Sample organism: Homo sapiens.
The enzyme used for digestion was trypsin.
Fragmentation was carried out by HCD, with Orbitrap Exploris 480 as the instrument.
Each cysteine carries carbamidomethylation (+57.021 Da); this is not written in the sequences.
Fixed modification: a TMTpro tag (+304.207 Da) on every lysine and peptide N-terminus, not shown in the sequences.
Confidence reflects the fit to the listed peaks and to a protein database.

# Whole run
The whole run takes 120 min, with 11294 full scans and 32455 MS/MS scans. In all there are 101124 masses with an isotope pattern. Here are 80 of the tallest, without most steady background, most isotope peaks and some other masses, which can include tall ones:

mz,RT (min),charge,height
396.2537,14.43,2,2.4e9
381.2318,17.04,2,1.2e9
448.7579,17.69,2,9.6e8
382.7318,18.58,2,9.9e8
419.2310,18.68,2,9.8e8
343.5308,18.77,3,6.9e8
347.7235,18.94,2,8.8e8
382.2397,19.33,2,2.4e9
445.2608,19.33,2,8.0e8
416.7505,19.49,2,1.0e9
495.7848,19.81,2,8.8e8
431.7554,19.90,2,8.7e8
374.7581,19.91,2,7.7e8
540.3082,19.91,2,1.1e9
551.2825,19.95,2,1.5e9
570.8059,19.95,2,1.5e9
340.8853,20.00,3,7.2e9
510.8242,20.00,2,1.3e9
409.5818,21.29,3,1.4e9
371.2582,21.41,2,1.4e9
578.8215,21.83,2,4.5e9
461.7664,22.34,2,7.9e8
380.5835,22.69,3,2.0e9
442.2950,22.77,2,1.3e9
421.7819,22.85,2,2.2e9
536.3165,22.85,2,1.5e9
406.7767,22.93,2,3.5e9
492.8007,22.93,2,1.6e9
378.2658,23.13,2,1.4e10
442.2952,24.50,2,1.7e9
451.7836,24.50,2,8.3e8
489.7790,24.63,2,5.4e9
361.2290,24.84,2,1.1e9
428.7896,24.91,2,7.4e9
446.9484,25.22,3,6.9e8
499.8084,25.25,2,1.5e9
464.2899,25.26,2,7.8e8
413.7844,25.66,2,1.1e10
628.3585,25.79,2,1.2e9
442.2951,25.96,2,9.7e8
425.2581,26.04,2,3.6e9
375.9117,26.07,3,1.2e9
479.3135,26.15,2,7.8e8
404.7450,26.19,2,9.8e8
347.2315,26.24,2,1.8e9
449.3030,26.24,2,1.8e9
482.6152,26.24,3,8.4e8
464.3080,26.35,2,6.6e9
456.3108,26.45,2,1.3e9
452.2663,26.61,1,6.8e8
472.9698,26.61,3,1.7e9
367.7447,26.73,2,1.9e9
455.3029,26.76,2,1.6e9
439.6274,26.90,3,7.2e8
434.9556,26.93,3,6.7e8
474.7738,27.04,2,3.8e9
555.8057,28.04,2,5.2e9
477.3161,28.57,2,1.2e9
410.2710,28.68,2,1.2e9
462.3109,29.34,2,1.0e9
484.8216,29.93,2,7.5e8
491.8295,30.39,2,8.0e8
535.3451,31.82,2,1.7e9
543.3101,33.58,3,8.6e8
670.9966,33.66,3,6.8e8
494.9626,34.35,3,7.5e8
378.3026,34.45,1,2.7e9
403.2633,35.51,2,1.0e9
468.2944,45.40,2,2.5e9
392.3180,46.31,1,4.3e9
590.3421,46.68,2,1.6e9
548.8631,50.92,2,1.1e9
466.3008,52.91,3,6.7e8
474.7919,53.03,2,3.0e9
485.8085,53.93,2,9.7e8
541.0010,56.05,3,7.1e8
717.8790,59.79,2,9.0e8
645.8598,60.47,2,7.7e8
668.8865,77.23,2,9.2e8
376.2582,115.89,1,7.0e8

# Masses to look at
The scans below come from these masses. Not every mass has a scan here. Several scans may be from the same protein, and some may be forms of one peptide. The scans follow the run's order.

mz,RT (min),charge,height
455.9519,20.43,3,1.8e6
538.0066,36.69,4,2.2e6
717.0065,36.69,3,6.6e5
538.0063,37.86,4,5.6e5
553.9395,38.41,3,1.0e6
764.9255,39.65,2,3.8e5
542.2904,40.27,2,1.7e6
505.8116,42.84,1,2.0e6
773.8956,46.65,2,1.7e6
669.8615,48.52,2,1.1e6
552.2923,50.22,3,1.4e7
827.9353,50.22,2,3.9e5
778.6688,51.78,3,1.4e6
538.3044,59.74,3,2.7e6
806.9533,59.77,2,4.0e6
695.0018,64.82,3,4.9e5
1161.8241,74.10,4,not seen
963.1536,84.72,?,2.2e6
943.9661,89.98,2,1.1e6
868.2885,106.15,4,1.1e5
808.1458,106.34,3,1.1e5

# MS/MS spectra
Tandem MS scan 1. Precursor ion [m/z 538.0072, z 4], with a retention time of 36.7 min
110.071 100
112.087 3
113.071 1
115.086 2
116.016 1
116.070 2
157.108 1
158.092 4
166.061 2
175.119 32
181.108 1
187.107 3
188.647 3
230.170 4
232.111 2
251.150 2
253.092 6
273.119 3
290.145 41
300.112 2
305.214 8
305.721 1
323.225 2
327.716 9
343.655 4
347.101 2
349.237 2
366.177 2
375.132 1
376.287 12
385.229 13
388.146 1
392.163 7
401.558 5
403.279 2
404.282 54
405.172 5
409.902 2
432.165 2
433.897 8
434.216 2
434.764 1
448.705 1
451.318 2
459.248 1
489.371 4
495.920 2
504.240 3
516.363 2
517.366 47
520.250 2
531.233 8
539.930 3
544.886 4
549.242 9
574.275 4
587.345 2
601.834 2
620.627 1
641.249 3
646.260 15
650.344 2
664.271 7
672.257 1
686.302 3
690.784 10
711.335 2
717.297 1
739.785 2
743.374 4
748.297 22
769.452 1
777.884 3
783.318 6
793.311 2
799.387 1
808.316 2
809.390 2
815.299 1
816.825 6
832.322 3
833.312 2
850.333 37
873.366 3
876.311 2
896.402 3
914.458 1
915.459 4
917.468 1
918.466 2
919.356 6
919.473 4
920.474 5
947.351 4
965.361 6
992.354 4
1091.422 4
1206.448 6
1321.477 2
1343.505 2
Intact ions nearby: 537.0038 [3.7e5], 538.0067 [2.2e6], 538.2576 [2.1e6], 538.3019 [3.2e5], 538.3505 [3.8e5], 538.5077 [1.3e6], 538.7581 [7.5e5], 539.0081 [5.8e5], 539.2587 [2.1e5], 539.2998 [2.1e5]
Assignment: VIHDVCRN[Deamidated]GECVN[Deamidated]DR (99%)
Annotation:
175.12	y1
290.15	y2
405.17	y3
504.24	y4
664.27	y5
793.31	y6
850.33	y7
965.36	y8
641.25	y10^2
690.78	y11^2
748.30	y12^2
816.83	y13^2
544.89	y13^3
873.37	y14^2
404.28	b1
517.37	b2
327.72	b3^2
769.45	b4
385.23	b4^2
434.76	b5^2
650.34	b8^2
433.90	b8^3
743.37	b10^2
495.92	b10^3
620.63	b13^3
157.11	y1-H2O
158.09	y1-NH3
273.12	y2-NH3
388.15	y3-NH3
646.26	y5-H2O
832.32	y7-H2O
833.31	y7-NH3
947.35	y8-H2O
739.79	y12-NH3^2
808.32	y13-NH3^2
376.29	a1
489.37	a2
251.15	IH internal
253.09	HD internal
347.10	GEC internal
366.18	IHD internal
375.13	DVC internal
432.17	CRN[Deamidated] internal
531.23	DVCR internal
110.07	immonium H
112.09	immonium R-NH3
305.21	intact tag

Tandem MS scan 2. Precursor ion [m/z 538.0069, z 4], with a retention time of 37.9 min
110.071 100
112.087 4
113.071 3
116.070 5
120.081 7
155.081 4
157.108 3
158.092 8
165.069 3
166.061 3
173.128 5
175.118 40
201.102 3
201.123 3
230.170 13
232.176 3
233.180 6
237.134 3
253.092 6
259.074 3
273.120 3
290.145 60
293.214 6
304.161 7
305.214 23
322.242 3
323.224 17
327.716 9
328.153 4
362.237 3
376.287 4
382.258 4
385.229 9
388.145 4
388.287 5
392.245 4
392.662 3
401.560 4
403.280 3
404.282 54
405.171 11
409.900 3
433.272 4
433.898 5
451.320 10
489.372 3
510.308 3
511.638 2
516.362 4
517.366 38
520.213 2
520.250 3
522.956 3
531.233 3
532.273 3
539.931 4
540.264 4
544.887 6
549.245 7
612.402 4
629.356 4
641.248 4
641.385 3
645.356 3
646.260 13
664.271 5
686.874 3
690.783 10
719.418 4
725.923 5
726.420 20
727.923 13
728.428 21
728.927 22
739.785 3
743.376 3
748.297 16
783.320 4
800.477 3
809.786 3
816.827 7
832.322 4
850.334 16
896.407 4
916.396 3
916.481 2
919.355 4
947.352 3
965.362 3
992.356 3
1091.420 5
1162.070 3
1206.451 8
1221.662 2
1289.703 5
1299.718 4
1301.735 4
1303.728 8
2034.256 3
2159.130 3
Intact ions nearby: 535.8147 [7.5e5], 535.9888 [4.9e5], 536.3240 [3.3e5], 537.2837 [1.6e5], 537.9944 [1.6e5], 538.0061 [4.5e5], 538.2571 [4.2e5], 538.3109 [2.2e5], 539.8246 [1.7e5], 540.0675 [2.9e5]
Same precursor as scan 1. The peaks in common include that scan's y5, y7, y8, y10^2, y11^2, y12^2, y13^2 and y13^3.
Assignment: VIHDVCRN[Deamidated]GECVN[Deamidated]DR (99%)
Annotation:
175.12	y1
290.15	y2
405.17	y3
664.27	y5
850.33	y7
965.36	y8
641.25	y10^2
690.78	y11^2
748.30	y12^2
816.83	y13^2
544.89	y13^3
404.28	b1
517.37	b2
327.72	b3^2
385.23	b4^2
433.90	b8^3
743.38	b10^2
157.11	y1-H2O
158.09	y1-NH3
273.12	y2-NH3
388.15	y3-NH3
646.26	y5-H2O
832.32	y7-H2O
947.35	y8-H2O
739.79	y12-NH3^2
376.29	a1
489.37	a2
253.09	HD internal
531.23	DVCR internal
110.07	immonium H
112.09	immonium R-NH3
305.21	intact tag

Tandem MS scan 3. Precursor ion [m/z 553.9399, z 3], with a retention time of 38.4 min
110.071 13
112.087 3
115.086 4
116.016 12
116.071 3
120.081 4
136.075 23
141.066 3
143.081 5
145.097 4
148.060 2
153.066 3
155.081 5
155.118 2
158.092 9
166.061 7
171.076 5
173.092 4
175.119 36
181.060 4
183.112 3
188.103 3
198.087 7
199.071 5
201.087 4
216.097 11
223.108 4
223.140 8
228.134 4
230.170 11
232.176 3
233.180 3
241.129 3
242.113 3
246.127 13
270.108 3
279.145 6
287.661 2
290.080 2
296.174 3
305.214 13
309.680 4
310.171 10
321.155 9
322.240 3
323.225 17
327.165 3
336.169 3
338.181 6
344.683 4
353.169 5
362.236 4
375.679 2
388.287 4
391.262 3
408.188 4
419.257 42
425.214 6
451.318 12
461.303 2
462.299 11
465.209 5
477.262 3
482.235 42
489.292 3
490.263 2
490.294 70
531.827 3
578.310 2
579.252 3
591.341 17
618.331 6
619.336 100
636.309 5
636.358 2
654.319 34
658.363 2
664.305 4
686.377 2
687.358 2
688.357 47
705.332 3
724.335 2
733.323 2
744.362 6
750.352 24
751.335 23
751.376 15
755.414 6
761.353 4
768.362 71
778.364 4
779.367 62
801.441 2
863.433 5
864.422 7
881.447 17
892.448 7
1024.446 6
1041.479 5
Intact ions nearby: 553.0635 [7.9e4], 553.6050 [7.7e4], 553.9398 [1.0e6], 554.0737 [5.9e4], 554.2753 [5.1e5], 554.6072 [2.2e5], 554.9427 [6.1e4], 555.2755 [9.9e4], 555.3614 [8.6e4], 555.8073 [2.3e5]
Assignment: NAECINTAGSYR (99%)
Annotation:
175.12	y1
338.18	y2
425.21	y3
482.24	y4
654.32	y6
768.36	y7
881.45	y8
1041.48	y9
419.26	b1
490.29	b2
619.34	b3
779.37	b4
892.45	b5
158.09	y1-NH3
321.16	y2-NH3
408.19	y3-NH3
465.21	y4-NH3
636.31	y6-H2O
750.35	y7-H2O
751.34	y7-NH3
375.68	y7-H2O^2
863.43	y8-H2O
864.42	y8-NH3
1024.45	y9-NH3
761.35	b4-H2O
391.26	a1
462.30	a2
591.34	a3
751.38	a4
145.10	TA-CO internal
155.08	TA-H2O internal
173.09	TA internal
188.10	NT-CO internal
198.09	NT-H2O internal
201.09	AE internal
216.10	NT internal
228.13	IN internal
290.08	EC internal
112.09	immonium R-NH3
136.08	immonium Y
305.21	intact tag

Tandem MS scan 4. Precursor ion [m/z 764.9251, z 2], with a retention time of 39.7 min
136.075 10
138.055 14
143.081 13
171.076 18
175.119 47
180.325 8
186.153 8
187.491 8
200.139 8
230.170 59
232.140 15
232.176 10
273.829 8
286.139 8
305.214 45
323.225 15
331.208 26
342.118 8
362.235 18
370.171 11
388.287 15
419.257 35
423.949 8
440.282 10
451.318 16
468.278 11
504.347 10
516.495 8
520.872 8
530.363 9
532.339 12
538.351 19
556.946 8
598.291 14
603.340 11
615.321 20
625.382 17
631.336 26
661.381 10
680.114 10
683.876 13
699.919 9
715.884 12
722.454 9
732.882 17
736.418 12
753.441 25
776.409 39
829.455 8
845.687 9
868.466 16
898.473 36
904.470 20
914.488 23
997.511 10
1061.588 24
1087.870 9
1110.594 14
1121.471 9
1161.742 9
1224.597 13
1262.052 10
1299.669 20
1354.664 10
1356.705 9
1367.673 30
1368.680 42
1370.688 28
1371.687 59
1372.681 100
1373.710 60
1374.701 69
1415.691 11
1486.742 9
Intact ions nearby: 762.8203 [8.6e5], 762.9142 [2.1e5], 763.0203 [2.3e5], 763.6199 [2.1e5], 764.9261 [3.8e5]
Assignment: NLEDQSSK (99%)
Annotation:
451.32	y1
538.35	y2
625.38	y3
753.44	y4
868.47	y5
997.51	y6
1110.59	y7
419.26	b1
532.34	b2
661.38	b3
776.41	b4
904.47	b5
736.42	y4-NH3
504.35	a2
305.21	intact tag

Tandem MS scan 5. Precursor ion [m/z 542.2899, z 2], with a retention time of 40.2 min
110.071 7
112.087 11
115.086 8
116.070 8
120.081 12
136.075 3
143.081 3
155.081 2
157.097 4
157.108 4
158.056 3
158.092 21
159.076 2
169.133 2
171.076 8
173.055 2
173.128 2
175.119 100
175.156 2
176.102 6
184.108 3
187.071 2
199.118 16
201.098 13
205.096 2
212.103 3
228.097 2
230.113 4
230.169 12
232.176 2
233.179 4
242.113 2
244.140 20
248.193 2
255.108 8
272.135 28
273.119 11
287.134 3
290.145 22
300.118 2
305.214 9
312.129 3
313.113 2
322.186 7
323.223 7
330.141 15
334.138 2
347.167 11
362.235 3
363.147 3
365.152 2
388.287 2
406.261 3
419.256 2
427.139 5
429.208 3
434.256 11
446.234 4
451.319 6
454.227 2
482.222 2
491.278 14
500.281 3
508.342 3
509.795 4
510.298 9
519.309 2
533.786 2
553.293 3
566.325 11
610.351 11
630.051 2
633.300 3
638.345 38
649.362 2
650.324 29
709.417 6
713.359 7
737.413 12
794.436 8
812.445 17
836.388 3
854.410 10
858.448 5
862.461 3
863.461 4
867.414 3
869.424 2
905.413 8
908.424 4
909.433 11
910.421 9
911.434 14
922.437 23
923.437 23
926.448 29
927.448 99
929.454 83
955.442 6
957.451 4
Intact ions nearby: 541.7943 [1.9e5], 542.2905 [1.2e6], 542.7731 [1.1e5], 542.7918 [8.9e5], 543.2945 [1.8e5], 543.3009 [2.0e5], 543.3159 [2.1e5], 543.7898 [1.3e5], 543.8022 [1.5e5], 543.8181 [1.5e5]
Assignment: EGFVGN[Deamidated]R (99%)
Annotation:
175.12	y1
290.15	y2
347.17	y3
446.23	y4
650.32	y6
434.26	b1
491.28	b2
638.35	b3
737.41	b4
794.44	b5
157.11	y1-H2O
158.09	y1-NH3
272.14	y2-H2O
273.12	y2-NH3
330.14	y3-NH3
429.21	y4-NH3
633.30	y6-NH3
406.26	a1
610.35	a3
709.42	a4
112.09	immonium R-NH3
120.08	immonium F
305.21	intact tag

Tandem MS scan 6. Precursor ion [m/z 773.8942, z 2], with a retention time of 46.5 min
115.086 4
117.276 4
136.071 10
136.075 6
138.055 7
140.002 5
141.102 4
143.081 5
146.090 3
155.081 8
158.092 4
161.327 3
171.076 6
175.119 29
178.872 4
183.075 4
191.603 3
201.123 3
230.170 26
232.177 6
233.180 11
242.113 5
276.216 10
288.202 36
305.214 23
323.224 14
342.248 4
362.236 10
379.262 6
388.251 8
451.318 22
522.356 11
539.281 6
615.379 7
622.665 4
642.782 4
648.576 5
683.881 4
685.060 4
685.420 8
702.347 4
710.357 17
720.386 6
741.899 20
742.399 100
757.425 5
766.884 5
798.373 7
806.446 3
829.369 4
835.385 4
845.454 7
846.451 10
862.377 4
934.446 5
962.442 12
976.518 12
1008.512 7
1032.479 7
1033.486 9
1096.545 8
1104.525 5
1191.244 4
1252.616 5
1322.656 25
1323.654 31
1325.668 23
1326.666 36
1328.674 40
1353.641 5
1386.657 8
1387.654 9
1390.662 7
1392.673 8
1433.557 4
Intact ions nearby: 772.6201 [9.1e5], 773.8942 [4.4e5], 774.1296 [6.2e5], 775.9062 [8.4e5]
Assignment: M[Oxidation]SYCYAK (90%)
Annotation:
451.32	y1
522.36	y2
685.42	y3
845.45	y4
1008.51	y5
539.28	b2
702.35	b3
862.38	b4
798.37	b4-CH4SO
1032.48	b6-CH4SO
741.90	parent-CH4SO^2
136.08	immonium Y
305.21	intact tag
1033.49	b6-CH4SO M+1

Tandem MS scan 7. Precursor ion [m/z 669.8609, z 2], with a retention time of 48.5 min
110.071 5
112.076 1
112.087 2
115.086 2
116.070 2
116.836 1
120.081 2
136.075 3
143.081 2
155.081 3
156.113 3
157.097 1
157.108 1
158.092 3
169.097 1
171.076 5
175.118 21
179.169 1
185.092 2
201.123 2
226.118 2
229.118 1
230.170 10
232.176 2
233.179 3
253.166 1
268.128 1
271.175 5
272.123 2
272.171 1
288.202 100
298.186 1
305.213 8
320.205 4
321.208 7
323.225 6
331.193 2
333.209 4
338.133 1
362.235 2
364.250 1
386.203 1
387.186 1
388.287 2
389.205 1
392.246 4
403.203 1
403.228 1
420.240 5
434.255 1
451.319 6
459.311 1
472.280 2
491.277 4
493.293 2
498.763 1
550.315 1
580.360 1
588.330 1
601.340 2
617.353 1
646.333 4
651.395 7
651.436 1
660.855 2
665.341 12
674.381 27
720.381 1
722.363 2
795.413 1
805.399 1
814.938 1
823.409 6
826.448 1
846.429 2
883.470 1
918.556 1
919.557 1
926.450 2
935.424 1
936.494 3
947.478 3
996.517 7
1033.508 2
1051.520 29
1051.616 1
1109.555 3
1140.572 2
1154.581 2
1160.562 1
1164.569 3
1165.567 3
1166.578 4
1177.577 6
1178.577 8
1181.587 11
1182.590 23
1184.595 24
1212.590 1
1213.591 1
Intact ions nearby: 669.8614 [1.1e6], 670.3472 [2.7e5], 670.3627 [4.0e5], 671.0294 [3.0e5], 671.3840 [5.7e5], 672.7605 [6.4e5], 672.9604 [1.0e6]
Assignment: STGDGTLDIR (99%)
Annotation:
175.12	y1
288.20	y2
403.23	y3
674.38	y6
846.43	y8
947.48	y9
392.25	b1
493.29	b2
550.32	b3
665.34	b4
722.36	b5
823.41	b6
936.49	b7
1051.52	b8
157.11	y1-H2O
158.09	y1-NH3
271.18	y2-NH3
386.20	y3-NH3
805.40	b6-H2O
1033.51	b8-H2O
364.25	a1
795.41	a6
660.86	parent-H2O^2
201.12	LD-CO internal
229.12	LD internal
387.19	DGTL internal
112.09	immonium R-NH3
305.21	intact tag

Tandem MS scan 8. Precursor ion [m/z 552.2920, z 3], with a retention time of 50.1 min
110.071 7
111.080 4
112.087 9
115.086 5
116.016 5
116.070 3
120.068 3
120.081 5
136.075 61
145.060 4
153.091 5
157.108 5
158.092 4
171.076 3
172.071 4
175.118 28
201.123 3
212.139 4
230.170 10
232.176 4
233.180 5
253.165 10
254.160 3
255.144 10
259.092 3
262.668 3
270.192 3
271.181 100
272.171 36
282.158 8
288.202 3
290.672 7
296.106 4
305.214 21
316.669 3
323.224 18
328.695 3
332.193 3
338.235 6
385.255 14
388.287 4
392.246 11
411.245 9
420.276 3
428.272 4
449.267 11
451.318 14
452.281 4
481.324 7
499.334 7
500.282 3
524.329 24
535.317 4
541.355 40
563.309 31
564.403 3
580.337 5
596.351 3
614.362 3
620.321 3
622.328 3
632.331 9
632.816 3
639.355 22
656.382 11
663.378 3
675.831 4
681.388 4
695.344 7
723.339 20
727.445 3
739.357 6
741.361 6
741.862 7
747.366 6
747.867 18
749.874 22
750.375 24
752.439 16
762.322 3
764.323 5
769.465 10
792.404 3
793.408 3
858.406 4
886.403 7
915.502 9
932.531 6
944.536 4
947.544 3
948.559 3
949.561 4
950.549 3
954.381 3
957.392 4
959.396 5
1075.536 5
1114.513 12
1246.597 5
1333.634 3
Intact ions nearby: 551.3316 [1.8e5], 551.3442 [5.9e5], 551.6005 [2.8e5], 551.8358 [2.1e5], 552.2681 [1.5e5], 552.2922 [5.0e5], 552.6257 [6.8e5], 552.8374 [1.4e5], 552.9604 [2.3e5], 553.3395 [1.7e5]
Assignment: SGNCYLDIRPR (99%)
Annotation:
175.12	y1
272.17	y2
428.27	y3
541.36	y4
271.18	y4^2
656.38	y5
328.70	y5^2
769.47	y6
932.53	y7
392.25	b1
449.27	b2
563.31	b3
723.34	b4
886.40	b5
1114.51	b7
157.11	y1-H2O
158.09	y1-NH3
254.16	y2-H2O
255.14	y2-NH3
411.25	y3-NH3
524.33	y4-NH3
262.67	y4-NH3^2
639.36	y5-NH3
752.44	y6-NH3
915.50	y7-NH3
1075.54	y8-NH3
1246.60	y10-NH3
535.32	a3
695.34	a4
858.41	a5
172.07	GN internal
270.19	IR internal
112.09	immonium R-NH3
136.08	immonium Y
305.21	intact tag

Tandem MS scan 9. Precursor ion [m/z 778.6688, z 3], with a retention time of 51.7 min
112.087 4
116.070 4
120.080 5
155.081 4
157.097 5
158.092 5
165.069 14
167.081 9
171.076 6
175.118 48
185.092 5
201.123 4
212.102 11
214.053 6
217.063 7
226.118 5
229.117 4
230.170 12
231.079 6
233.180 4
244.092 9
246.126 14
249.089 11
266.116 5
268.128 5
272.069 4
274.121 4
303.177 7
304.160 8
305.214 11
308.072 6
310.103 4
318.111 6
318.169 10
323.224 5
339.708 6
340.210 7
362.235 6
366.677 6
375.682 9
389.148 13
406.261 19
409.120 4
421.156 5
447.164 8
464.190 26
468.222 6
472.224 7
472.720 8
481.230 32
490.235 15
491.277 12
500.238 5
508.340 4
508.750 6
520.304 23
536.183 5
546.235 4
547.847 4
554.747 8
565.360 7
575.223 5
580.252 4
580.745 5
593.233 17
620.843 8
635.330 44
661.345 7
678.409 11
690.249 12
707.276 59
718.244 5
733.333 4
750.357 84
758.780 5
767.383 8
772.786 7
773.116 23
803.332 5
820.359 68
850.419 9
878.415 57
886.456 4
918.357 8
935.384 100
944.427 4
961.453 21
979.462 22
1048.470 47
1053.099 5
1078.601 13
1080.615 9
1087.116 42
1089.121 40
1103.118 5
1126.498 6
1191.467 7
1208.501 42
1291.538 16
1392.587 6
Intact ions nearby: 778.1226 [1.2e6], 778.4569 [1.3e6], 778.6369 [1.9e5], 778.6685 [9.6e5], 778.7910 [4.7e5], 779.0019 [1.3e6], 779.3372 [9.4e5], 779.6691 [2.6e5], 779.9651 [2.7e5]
Assignment: TNDDQTM[Oxidation]CLDINECER (99%)
Annotation:
175.12	y1
304.16	y2
464.19	y3
593.23	y4
707.28	y5
820.36	y6
935.38	y7
1048.47	y8
1208.50	y9
406.26	b1
520.30	b2
635.33	b3
750.36	b4
878.42	b5
979.46	b6
1126.50	b7
158.09	y1-NH3
447.16	y3-NH3
575.22	y4-H2O
690.25	y5-NH3
803.33	y6-NH3
918.36	y7-NH3
1191.47	y9-NH3
1291.54	y10-CH4SO
1392.59	y11-CH4SO
733.33	b4-NH3
961.45	b6-H2O
850.42	a5
201.12	LD-CO internal
229.12	LD internal
231.08	TM[Oxidation]-H2O internal
244.09	DQ internal
246.13	CL-CO internal
249.09	TM[Oxidation] internal
274.12	CL internal
308.07	M[Oxidation]C internal
389.15	CLD internal
409.12	TM[Oxidation]C internal
421.16	M[Oxidation]CL internal
536.18	M[Oxidation]CLD internal
112.09	immonium R-NH3
305.21	intact tag

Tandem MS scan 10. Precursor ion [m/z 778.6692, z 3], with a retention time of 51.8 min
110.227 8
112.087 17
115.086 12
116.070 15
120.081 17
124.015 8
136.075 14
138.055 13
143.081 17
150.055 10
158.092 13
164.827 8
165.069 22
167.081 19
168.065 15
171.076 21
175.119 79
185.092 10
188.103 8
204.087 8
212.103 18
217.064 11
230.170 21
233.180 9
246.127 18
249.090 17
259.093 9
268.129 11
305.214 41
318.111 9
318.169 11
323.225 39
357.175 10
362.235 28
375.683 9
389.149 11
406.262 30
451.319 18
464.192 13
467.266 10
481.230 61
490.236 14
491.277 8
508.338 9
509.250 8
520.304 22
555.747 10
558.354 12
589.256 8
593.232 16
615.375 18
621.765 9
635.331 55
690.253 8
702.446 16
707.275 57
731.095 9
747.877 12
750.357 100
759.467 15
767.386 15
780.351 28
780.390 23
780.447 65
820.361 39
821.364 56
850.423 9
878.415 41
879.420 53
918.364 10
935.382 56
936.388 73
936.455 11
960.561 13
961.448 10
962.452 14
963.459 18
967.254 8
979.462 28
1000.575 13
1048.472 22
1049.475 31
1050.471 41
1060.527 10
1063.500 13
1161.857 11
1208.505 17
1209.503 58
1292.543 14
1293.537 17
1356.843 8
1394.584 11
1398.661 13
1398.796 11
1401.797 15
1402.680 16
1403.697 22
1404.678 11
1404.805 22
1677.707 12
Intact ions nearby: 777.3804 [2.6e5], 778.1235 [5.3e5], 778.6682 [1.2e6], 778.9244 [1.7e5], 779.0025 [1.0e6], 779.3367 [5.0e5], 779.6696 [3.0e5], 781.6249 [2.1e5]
Same precursor as scan 9 and at about the same time. The peaks in common include that scan's y1, y3, y4, y5, y6, y7, y8 and y9.
Assignment: TNDDQTM[Oxidation]CLDINECER (99%)
Annotation:
175.12	y1
464.19	y3
593.23	y4
707.28	y5
820.36	y6
935.38	y7
1048.47	y8
1208.51	y9
406.26	b1
520.30	b2
635.33	b3
750.36	b4
878.42	b5
979.46	b6
158.09	y1-NH3
690.25	y5-NH3
918.36	y7-NH3
961.45	b6-H2O
850.42	a5
357.18	INE internal
389.15	CLD internal
112.09	immonium R-NH3
305.21	intact tag

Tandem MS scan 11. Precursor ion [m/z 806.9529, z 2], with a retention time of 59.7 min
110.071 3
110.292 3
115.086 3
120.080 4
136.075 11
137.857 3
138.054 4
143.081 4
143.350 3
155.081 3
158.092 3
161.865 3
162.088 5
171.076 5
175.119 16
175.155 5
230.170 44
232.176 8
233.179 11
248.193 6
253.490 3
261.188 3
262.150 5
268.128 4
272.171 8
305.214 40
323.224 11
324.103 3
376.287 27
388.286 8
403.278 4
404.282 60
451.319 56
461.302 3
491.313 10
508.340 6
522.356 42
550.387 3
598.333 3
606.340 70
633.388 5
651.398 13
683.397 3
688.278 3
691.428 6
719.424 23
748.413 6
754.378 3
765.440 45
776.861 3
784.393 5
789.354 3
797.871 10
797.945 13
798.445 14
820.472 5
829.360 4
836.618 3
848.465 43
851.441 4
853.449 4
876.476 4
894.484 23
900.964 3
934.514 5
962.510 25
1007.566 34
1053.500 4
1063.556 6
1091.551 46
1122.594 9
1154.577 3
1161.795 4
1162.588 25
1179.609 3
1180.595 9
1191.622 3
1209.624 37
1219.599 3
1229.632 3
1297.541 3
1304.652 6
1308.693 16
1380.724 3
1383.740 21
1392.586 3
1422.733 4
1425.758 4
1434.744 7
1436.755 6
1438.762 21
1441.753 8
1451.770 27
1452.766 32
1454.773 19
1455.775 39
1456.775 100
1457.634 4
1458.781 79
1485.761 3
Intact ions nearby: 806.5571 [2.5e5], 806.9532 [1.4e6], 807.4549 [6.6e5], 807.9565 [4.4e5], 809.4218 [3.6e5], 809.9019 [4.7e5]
Assignment: VSDLENEAK (99%)
Annotation:
451.32	y1
522.36	y2
651.40	y3
765.44	y4
894.48	y5
1007.57	y6
1122.59	y7
1209.62	y8
404.28	b1
491.31	b2
606.34	b3
719.42	b4
848.47	b5
962.51	b6
1091.55	b7
1162.59	b8
633.39	y3-H2O
748.41	y4-NH3
876.48	y5-H2O
1191.62	y8-H2O
376.29	a1
691.43	a4
820.47	a5
934.51	a6
1063.56	a7
797.95	parent-H2O^2
798.45	parent-NH3^2
305.21	intact tag

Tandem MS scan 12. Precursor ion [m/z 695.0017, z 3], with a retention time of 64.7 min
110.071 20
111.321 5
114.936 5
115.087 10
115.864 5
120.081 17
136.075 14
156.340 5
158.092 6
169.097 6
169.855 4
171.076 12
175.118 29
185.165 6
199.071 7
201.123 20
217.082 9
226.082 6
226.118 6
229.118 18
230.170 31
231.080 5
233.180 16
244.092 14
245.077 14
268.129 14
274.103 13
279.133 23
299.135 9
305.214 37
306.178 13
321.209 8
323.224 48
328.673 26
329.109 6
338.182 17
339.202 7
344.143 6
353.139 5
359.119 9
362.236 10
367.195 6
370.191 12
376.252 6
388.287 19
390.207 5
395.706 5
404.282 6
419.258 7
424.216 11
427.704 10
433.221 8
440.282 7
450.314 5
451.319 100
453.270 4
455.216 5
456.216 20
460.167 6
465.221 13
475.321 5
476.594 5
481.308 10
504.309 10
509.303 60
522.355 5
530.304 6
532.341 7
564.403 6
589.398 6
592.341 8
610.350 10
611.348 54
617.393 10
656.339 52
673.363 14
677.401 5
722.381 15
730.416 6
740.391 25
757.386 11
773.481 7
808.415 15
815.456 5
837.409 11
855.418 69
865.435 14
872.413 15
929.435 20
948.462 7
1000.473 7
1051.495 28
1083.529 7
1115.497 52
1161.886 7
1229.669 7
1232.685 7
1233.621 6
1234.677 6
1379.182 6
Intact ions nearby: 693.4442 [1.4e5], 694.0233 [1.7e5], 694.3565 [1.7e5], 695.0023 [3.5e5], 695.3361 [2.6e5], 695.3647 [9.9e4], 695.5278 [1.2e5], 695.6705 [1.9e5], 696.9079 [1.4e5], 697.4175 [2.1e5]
Assignment: GFM[Oxidation]TN[Deamidated]GADIDECK (99%)
Annotation:
451.32	y1
611.35	y2
306.18	y2^2
740.39	y3
855.42	y4
1083.53	y6
362.24	b1
509.30	b2
656.34	b3
757.39	b4
872.41	b5
929.44	b6
1000.47	b7
1115.50	b8
722.38	y3-H2O
837.41	y4-H2O
592.34	b3-CH4SO
808.42	b5-CH4SO
865.44	b6-CH4SO
1051.50	b8-CH4SO
481.31	a2
244.09	N[Deamidated]GA internal
274.10	TN[Deamidated]G internal
344.14	DID internal
359.12	N[Deamidated]GAD internal
120.08	immonium F
305.21	intact tag

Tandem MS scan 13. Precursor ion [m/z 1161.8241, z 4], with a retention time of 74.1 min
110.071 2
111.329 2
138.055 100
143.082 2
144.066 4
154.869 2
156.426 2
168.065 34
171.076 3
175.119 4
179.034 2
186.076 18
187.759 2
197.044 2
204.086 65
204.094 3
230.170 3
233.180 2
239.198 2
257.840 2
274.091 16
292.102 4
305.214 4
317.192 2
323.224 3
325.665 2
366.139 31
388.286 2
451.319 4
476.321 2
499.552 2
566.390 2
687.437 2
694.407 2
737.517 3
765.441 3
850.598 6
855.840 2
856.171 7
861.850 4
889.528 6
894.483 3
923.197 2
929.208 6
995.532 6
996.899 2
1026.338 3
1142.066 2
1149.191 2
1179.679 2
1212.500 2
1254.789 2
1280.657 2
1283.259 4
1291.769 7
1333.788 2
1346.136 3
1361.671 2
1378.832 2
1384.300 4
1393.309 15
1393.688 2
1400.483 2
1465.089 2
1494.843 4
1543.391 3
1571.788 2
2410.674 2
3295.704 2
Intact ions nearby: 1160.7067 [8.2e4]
Assignment: KIPAINQTITEANEK carrying about 2061 Da of N-glycan of unsettled composition, taking the precursor as the M+1 isotope peak (90%)
Annotation:
451.32	y1
694.41	y3
765.44	y4
894.48	y5
995.53	y6
737.52	b1
850.60	b2
566.39	b5^2
687.44	b7^2
138.06	HexNAc fragment oxonium
144.07	HexNAc fragment oxonium
168.07	HexNAc-2H2O oxonium
186.08	HexNAc-H2O oxonium
204.09	HexNAc oxonium
366.14	HexHexNAc oxonium
929.21	Y1^3
996.90	Y2^3
1291.77	Y0^2
1393.31	Y1^2
1494.84	Y2^2
305.21	intact tag

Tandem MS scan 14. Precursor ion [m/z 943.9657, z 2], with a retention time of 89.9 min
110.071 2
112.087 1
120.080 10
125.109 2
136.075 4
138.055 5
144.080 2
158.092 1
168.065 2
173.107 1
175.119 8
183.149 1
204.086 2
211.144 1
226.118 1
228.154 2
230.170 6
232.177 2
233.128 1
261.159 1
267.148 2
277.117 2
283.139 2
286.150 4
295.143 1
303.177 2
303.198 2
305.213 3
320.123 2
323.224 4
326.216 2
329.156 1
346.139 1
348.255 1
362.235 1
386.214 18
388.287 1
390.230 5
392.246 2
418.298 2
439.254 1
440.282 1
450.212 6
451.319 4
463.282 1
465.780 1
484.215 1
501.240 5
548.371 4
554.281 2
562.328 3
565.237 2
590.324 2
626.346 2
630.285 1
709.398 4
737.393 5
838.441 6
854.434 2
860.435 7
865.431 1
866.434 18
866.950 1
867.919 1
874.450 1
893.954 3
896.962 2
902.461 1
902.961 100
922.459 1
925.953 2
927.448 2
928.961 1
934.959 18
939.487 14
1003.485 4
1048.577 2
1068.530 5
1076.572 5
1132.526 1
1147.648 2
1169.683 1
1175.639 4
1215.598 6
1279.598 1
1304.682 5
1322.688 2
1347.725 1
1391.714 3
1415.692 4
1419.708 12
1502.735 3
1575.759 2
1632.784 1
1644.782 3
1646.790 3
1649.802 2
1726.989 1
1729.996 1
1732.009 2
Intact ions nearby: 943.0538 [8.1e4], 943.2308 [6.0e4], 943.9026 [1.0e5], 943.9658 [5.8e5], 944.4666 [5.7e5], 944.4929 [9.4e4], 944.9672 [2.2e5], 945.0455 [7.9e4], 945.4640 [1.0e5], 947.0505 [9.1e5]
Assignment: no peptide assigned

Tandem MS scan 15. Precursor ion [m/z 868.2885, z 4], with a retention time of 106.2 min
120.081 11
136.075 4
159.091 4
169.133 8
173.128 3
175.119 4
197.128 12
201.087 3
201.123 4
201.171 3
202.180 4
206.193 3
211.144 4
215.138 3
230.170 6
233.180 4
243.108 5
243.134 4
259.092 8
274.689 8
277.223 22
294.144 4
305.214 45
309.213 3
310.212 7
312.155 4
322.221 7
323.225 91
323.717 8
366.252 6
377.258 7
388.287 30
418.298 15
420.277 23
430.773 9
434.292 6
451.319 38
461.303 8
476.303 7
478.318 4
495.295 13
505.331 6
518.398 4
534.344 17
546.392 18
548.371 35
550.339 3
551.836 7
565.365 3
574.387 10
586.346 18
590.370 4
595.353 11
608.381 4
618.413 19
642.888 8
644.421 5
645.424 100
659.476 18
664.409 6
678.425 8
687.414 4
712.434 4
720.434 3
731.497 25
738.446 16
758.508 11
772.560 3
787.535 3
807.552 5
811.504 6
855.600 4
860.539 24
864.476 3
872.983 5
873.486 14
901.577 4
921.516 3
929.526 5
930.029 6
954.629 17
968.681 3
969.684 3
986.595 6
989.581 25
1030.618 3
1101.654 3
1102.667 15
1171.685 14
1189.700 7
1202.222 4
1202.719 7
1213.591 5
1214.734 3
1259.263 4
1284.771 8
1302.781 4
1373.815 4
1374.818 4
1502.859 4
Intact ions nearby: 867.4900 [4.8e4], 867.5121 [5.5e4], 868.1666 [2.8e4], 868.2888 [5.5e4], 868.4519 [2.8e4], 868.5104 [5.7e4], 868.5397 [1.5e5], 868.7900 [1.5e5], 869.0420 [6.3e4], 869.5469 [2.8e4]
Assignment: LSLLEELSLAENQLLKLPVLPPK (99%)
Annotation:
451.32	y1
548.37	y2
274.69	y2^2
645.42	y3
758.51	y4
954.63	y6
418.30	b1
505.33	b2
618.41	b3
731.50	b4
860.54	b5
989.58	b6
1102.67	b7
1189.70	b8
1302.78	b9
1373.82	b10
1502.86	b11
1202.22	b16^2
434.29	y1-NH3
1171.69	b8-H2O
1284.77	b9-H2O
310.21	LPV internal
659.48	LLK internal
772.56	LLKL internal
787.54	QLLK internal
305.21	intact tag
1202.72	b16^2 M+1
1374.82	b10 M+1

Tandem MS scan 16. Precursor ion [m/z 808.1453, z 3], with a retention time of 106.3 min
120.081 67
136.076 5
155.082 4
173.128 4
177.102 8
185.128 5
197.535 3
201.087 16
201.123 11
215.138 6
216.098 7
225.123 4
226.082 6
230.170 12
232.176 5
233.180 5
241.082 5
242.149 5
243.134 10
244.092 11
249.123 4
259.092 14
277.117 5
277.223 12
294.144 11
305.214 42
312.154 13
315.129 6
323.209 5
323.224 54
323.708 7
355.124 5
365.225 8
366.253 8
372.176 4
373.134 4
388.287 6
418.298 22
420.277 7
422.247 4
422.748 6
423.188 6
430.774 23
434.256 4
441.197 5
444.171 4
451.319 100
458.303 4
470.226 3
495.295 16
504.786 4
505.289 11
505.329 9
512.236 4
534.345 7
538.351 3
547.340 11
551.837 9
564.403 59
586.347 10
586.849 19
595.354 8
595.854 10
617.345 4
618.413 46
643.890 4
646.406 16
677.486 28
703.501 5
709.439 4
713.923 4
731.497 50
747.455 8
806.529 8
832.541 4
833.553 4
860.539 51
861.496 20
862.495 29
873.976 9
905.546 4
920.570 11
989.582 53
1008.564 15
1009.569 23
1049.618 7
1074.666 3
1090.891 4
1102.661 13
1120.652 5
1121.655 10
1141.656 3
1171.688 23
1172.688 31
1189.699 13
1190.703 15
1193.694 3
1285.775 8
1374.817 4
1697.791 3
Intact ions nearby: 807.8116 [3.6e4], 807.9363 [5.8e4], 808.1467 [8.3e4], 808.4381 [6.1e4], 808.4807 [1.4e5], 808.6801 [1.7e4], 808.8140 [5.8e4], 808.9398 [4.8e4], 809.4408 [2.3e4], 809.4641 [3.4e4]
Against scan 15, this peptide measures about 1047.71 Da lighter. Recurring here: scan 15's b2, b3, b4, b5, b6, b7, b8 and y1.
Assignment: LSLLEELSLAENQ[Deamidated]LLK (95%)
Annotation:
451.32	y1
564.40	y2
677.49	y3
806.53	y4
920.57	y5
1049.62	y6
1120.65	y7
418.30	b1
505.33	b2
618.41	b3
731.50	b4
860.54	b5
989.58	b6
1102.66	b7
1189.70	b8
1171.69	b8-H2O
703.50	a4
832.54	a5
1074.67	a7
315.13	AEN internal
355.12	ENQ[Deamidated]-H2O internal
372.18	LEE internal
373.13	ENQ[Deamidated] internal
444.17	AENQ[Deamidated] internal
305.21	intact tag
1172.69	b8-H2O M+1
1190.70	b8 M+1

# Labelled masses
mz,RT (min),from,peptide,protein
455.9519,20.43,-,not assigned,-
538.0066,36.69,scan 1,VIHDVCRN[Deamidated]GECVN[Deamidated]DR,FBN1
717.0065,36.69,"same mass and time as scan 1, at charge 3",VIHDVCRN[Deamidated]GECVN[Deamidated]DR,FBN1
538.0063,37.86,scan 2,VIHDVCRN[Deamidated]GECVN[Deamidated]DR,FBN1
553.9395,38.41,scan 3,NAECINTAGSYR,FBN1
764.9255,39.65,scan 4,NLEDQSSK,RFTN1
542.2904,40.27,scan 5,EGFVGN[Deamidated]R,LAMC1
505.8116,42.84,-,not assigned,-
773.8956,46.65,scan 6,M[Oxidation]SYCYAK,FBN1
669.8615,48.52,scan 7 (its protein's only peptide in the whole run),STGDGTLDIR,a variant or close relative of LRRFIP1 (rests on one peptide)
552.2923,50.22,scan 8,SGNCYLDIRPR,FBN1
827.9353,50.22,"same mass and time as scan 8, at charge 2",SGNCYLDIRPR,FBN1
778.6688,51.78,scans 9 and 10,TNDDQTM[Oxidation]CLDINECER,FBN1
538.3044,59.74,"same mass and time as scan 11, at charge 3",VSDLENEAK,LAMC1
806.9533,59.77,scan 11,VSDLENEAK,LAMC1
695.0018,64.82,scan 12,GFM[Oxidation]TN[Deamidated]GADIDECK,FBN1
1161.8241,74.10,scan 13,"KIPAINQTITEANEK plus an N-glycan near 2061 Da; its composition is open, taking the precursor as the M+1 isotope peak",LAMC1
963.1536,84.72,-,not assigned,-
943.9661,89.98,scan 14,not assigned,-
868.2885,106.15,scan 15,LSLLEELSLAENQLLKLPVLPPK,OGN
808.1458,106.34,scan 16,LSLLEELSLAENQ[Deamidated]LLK,OGN

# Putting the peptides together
- Scans 1, 2, 3, 6, 8, 9, 10 and 12: 6 peptides of Fibrillin-1 (FBN1, P35555). These scans cover residues 1531-1541, 1821-1832, 1882-1897, 2058-2064 and 2395-2422 of its 2871 residues.
- Scans 5, 11 and 13: 3 peptides of Laminin subunit gamma-1 (LAMC1, P11047). These scans cover residues 1005-1011, 1390-1404 and 1558-1566 of its 1609 residues.
- Scans 15 and 16: 2 peptides of Mimecan (OGN, P20774). These scans cover residues 166-188 of its 298 residues.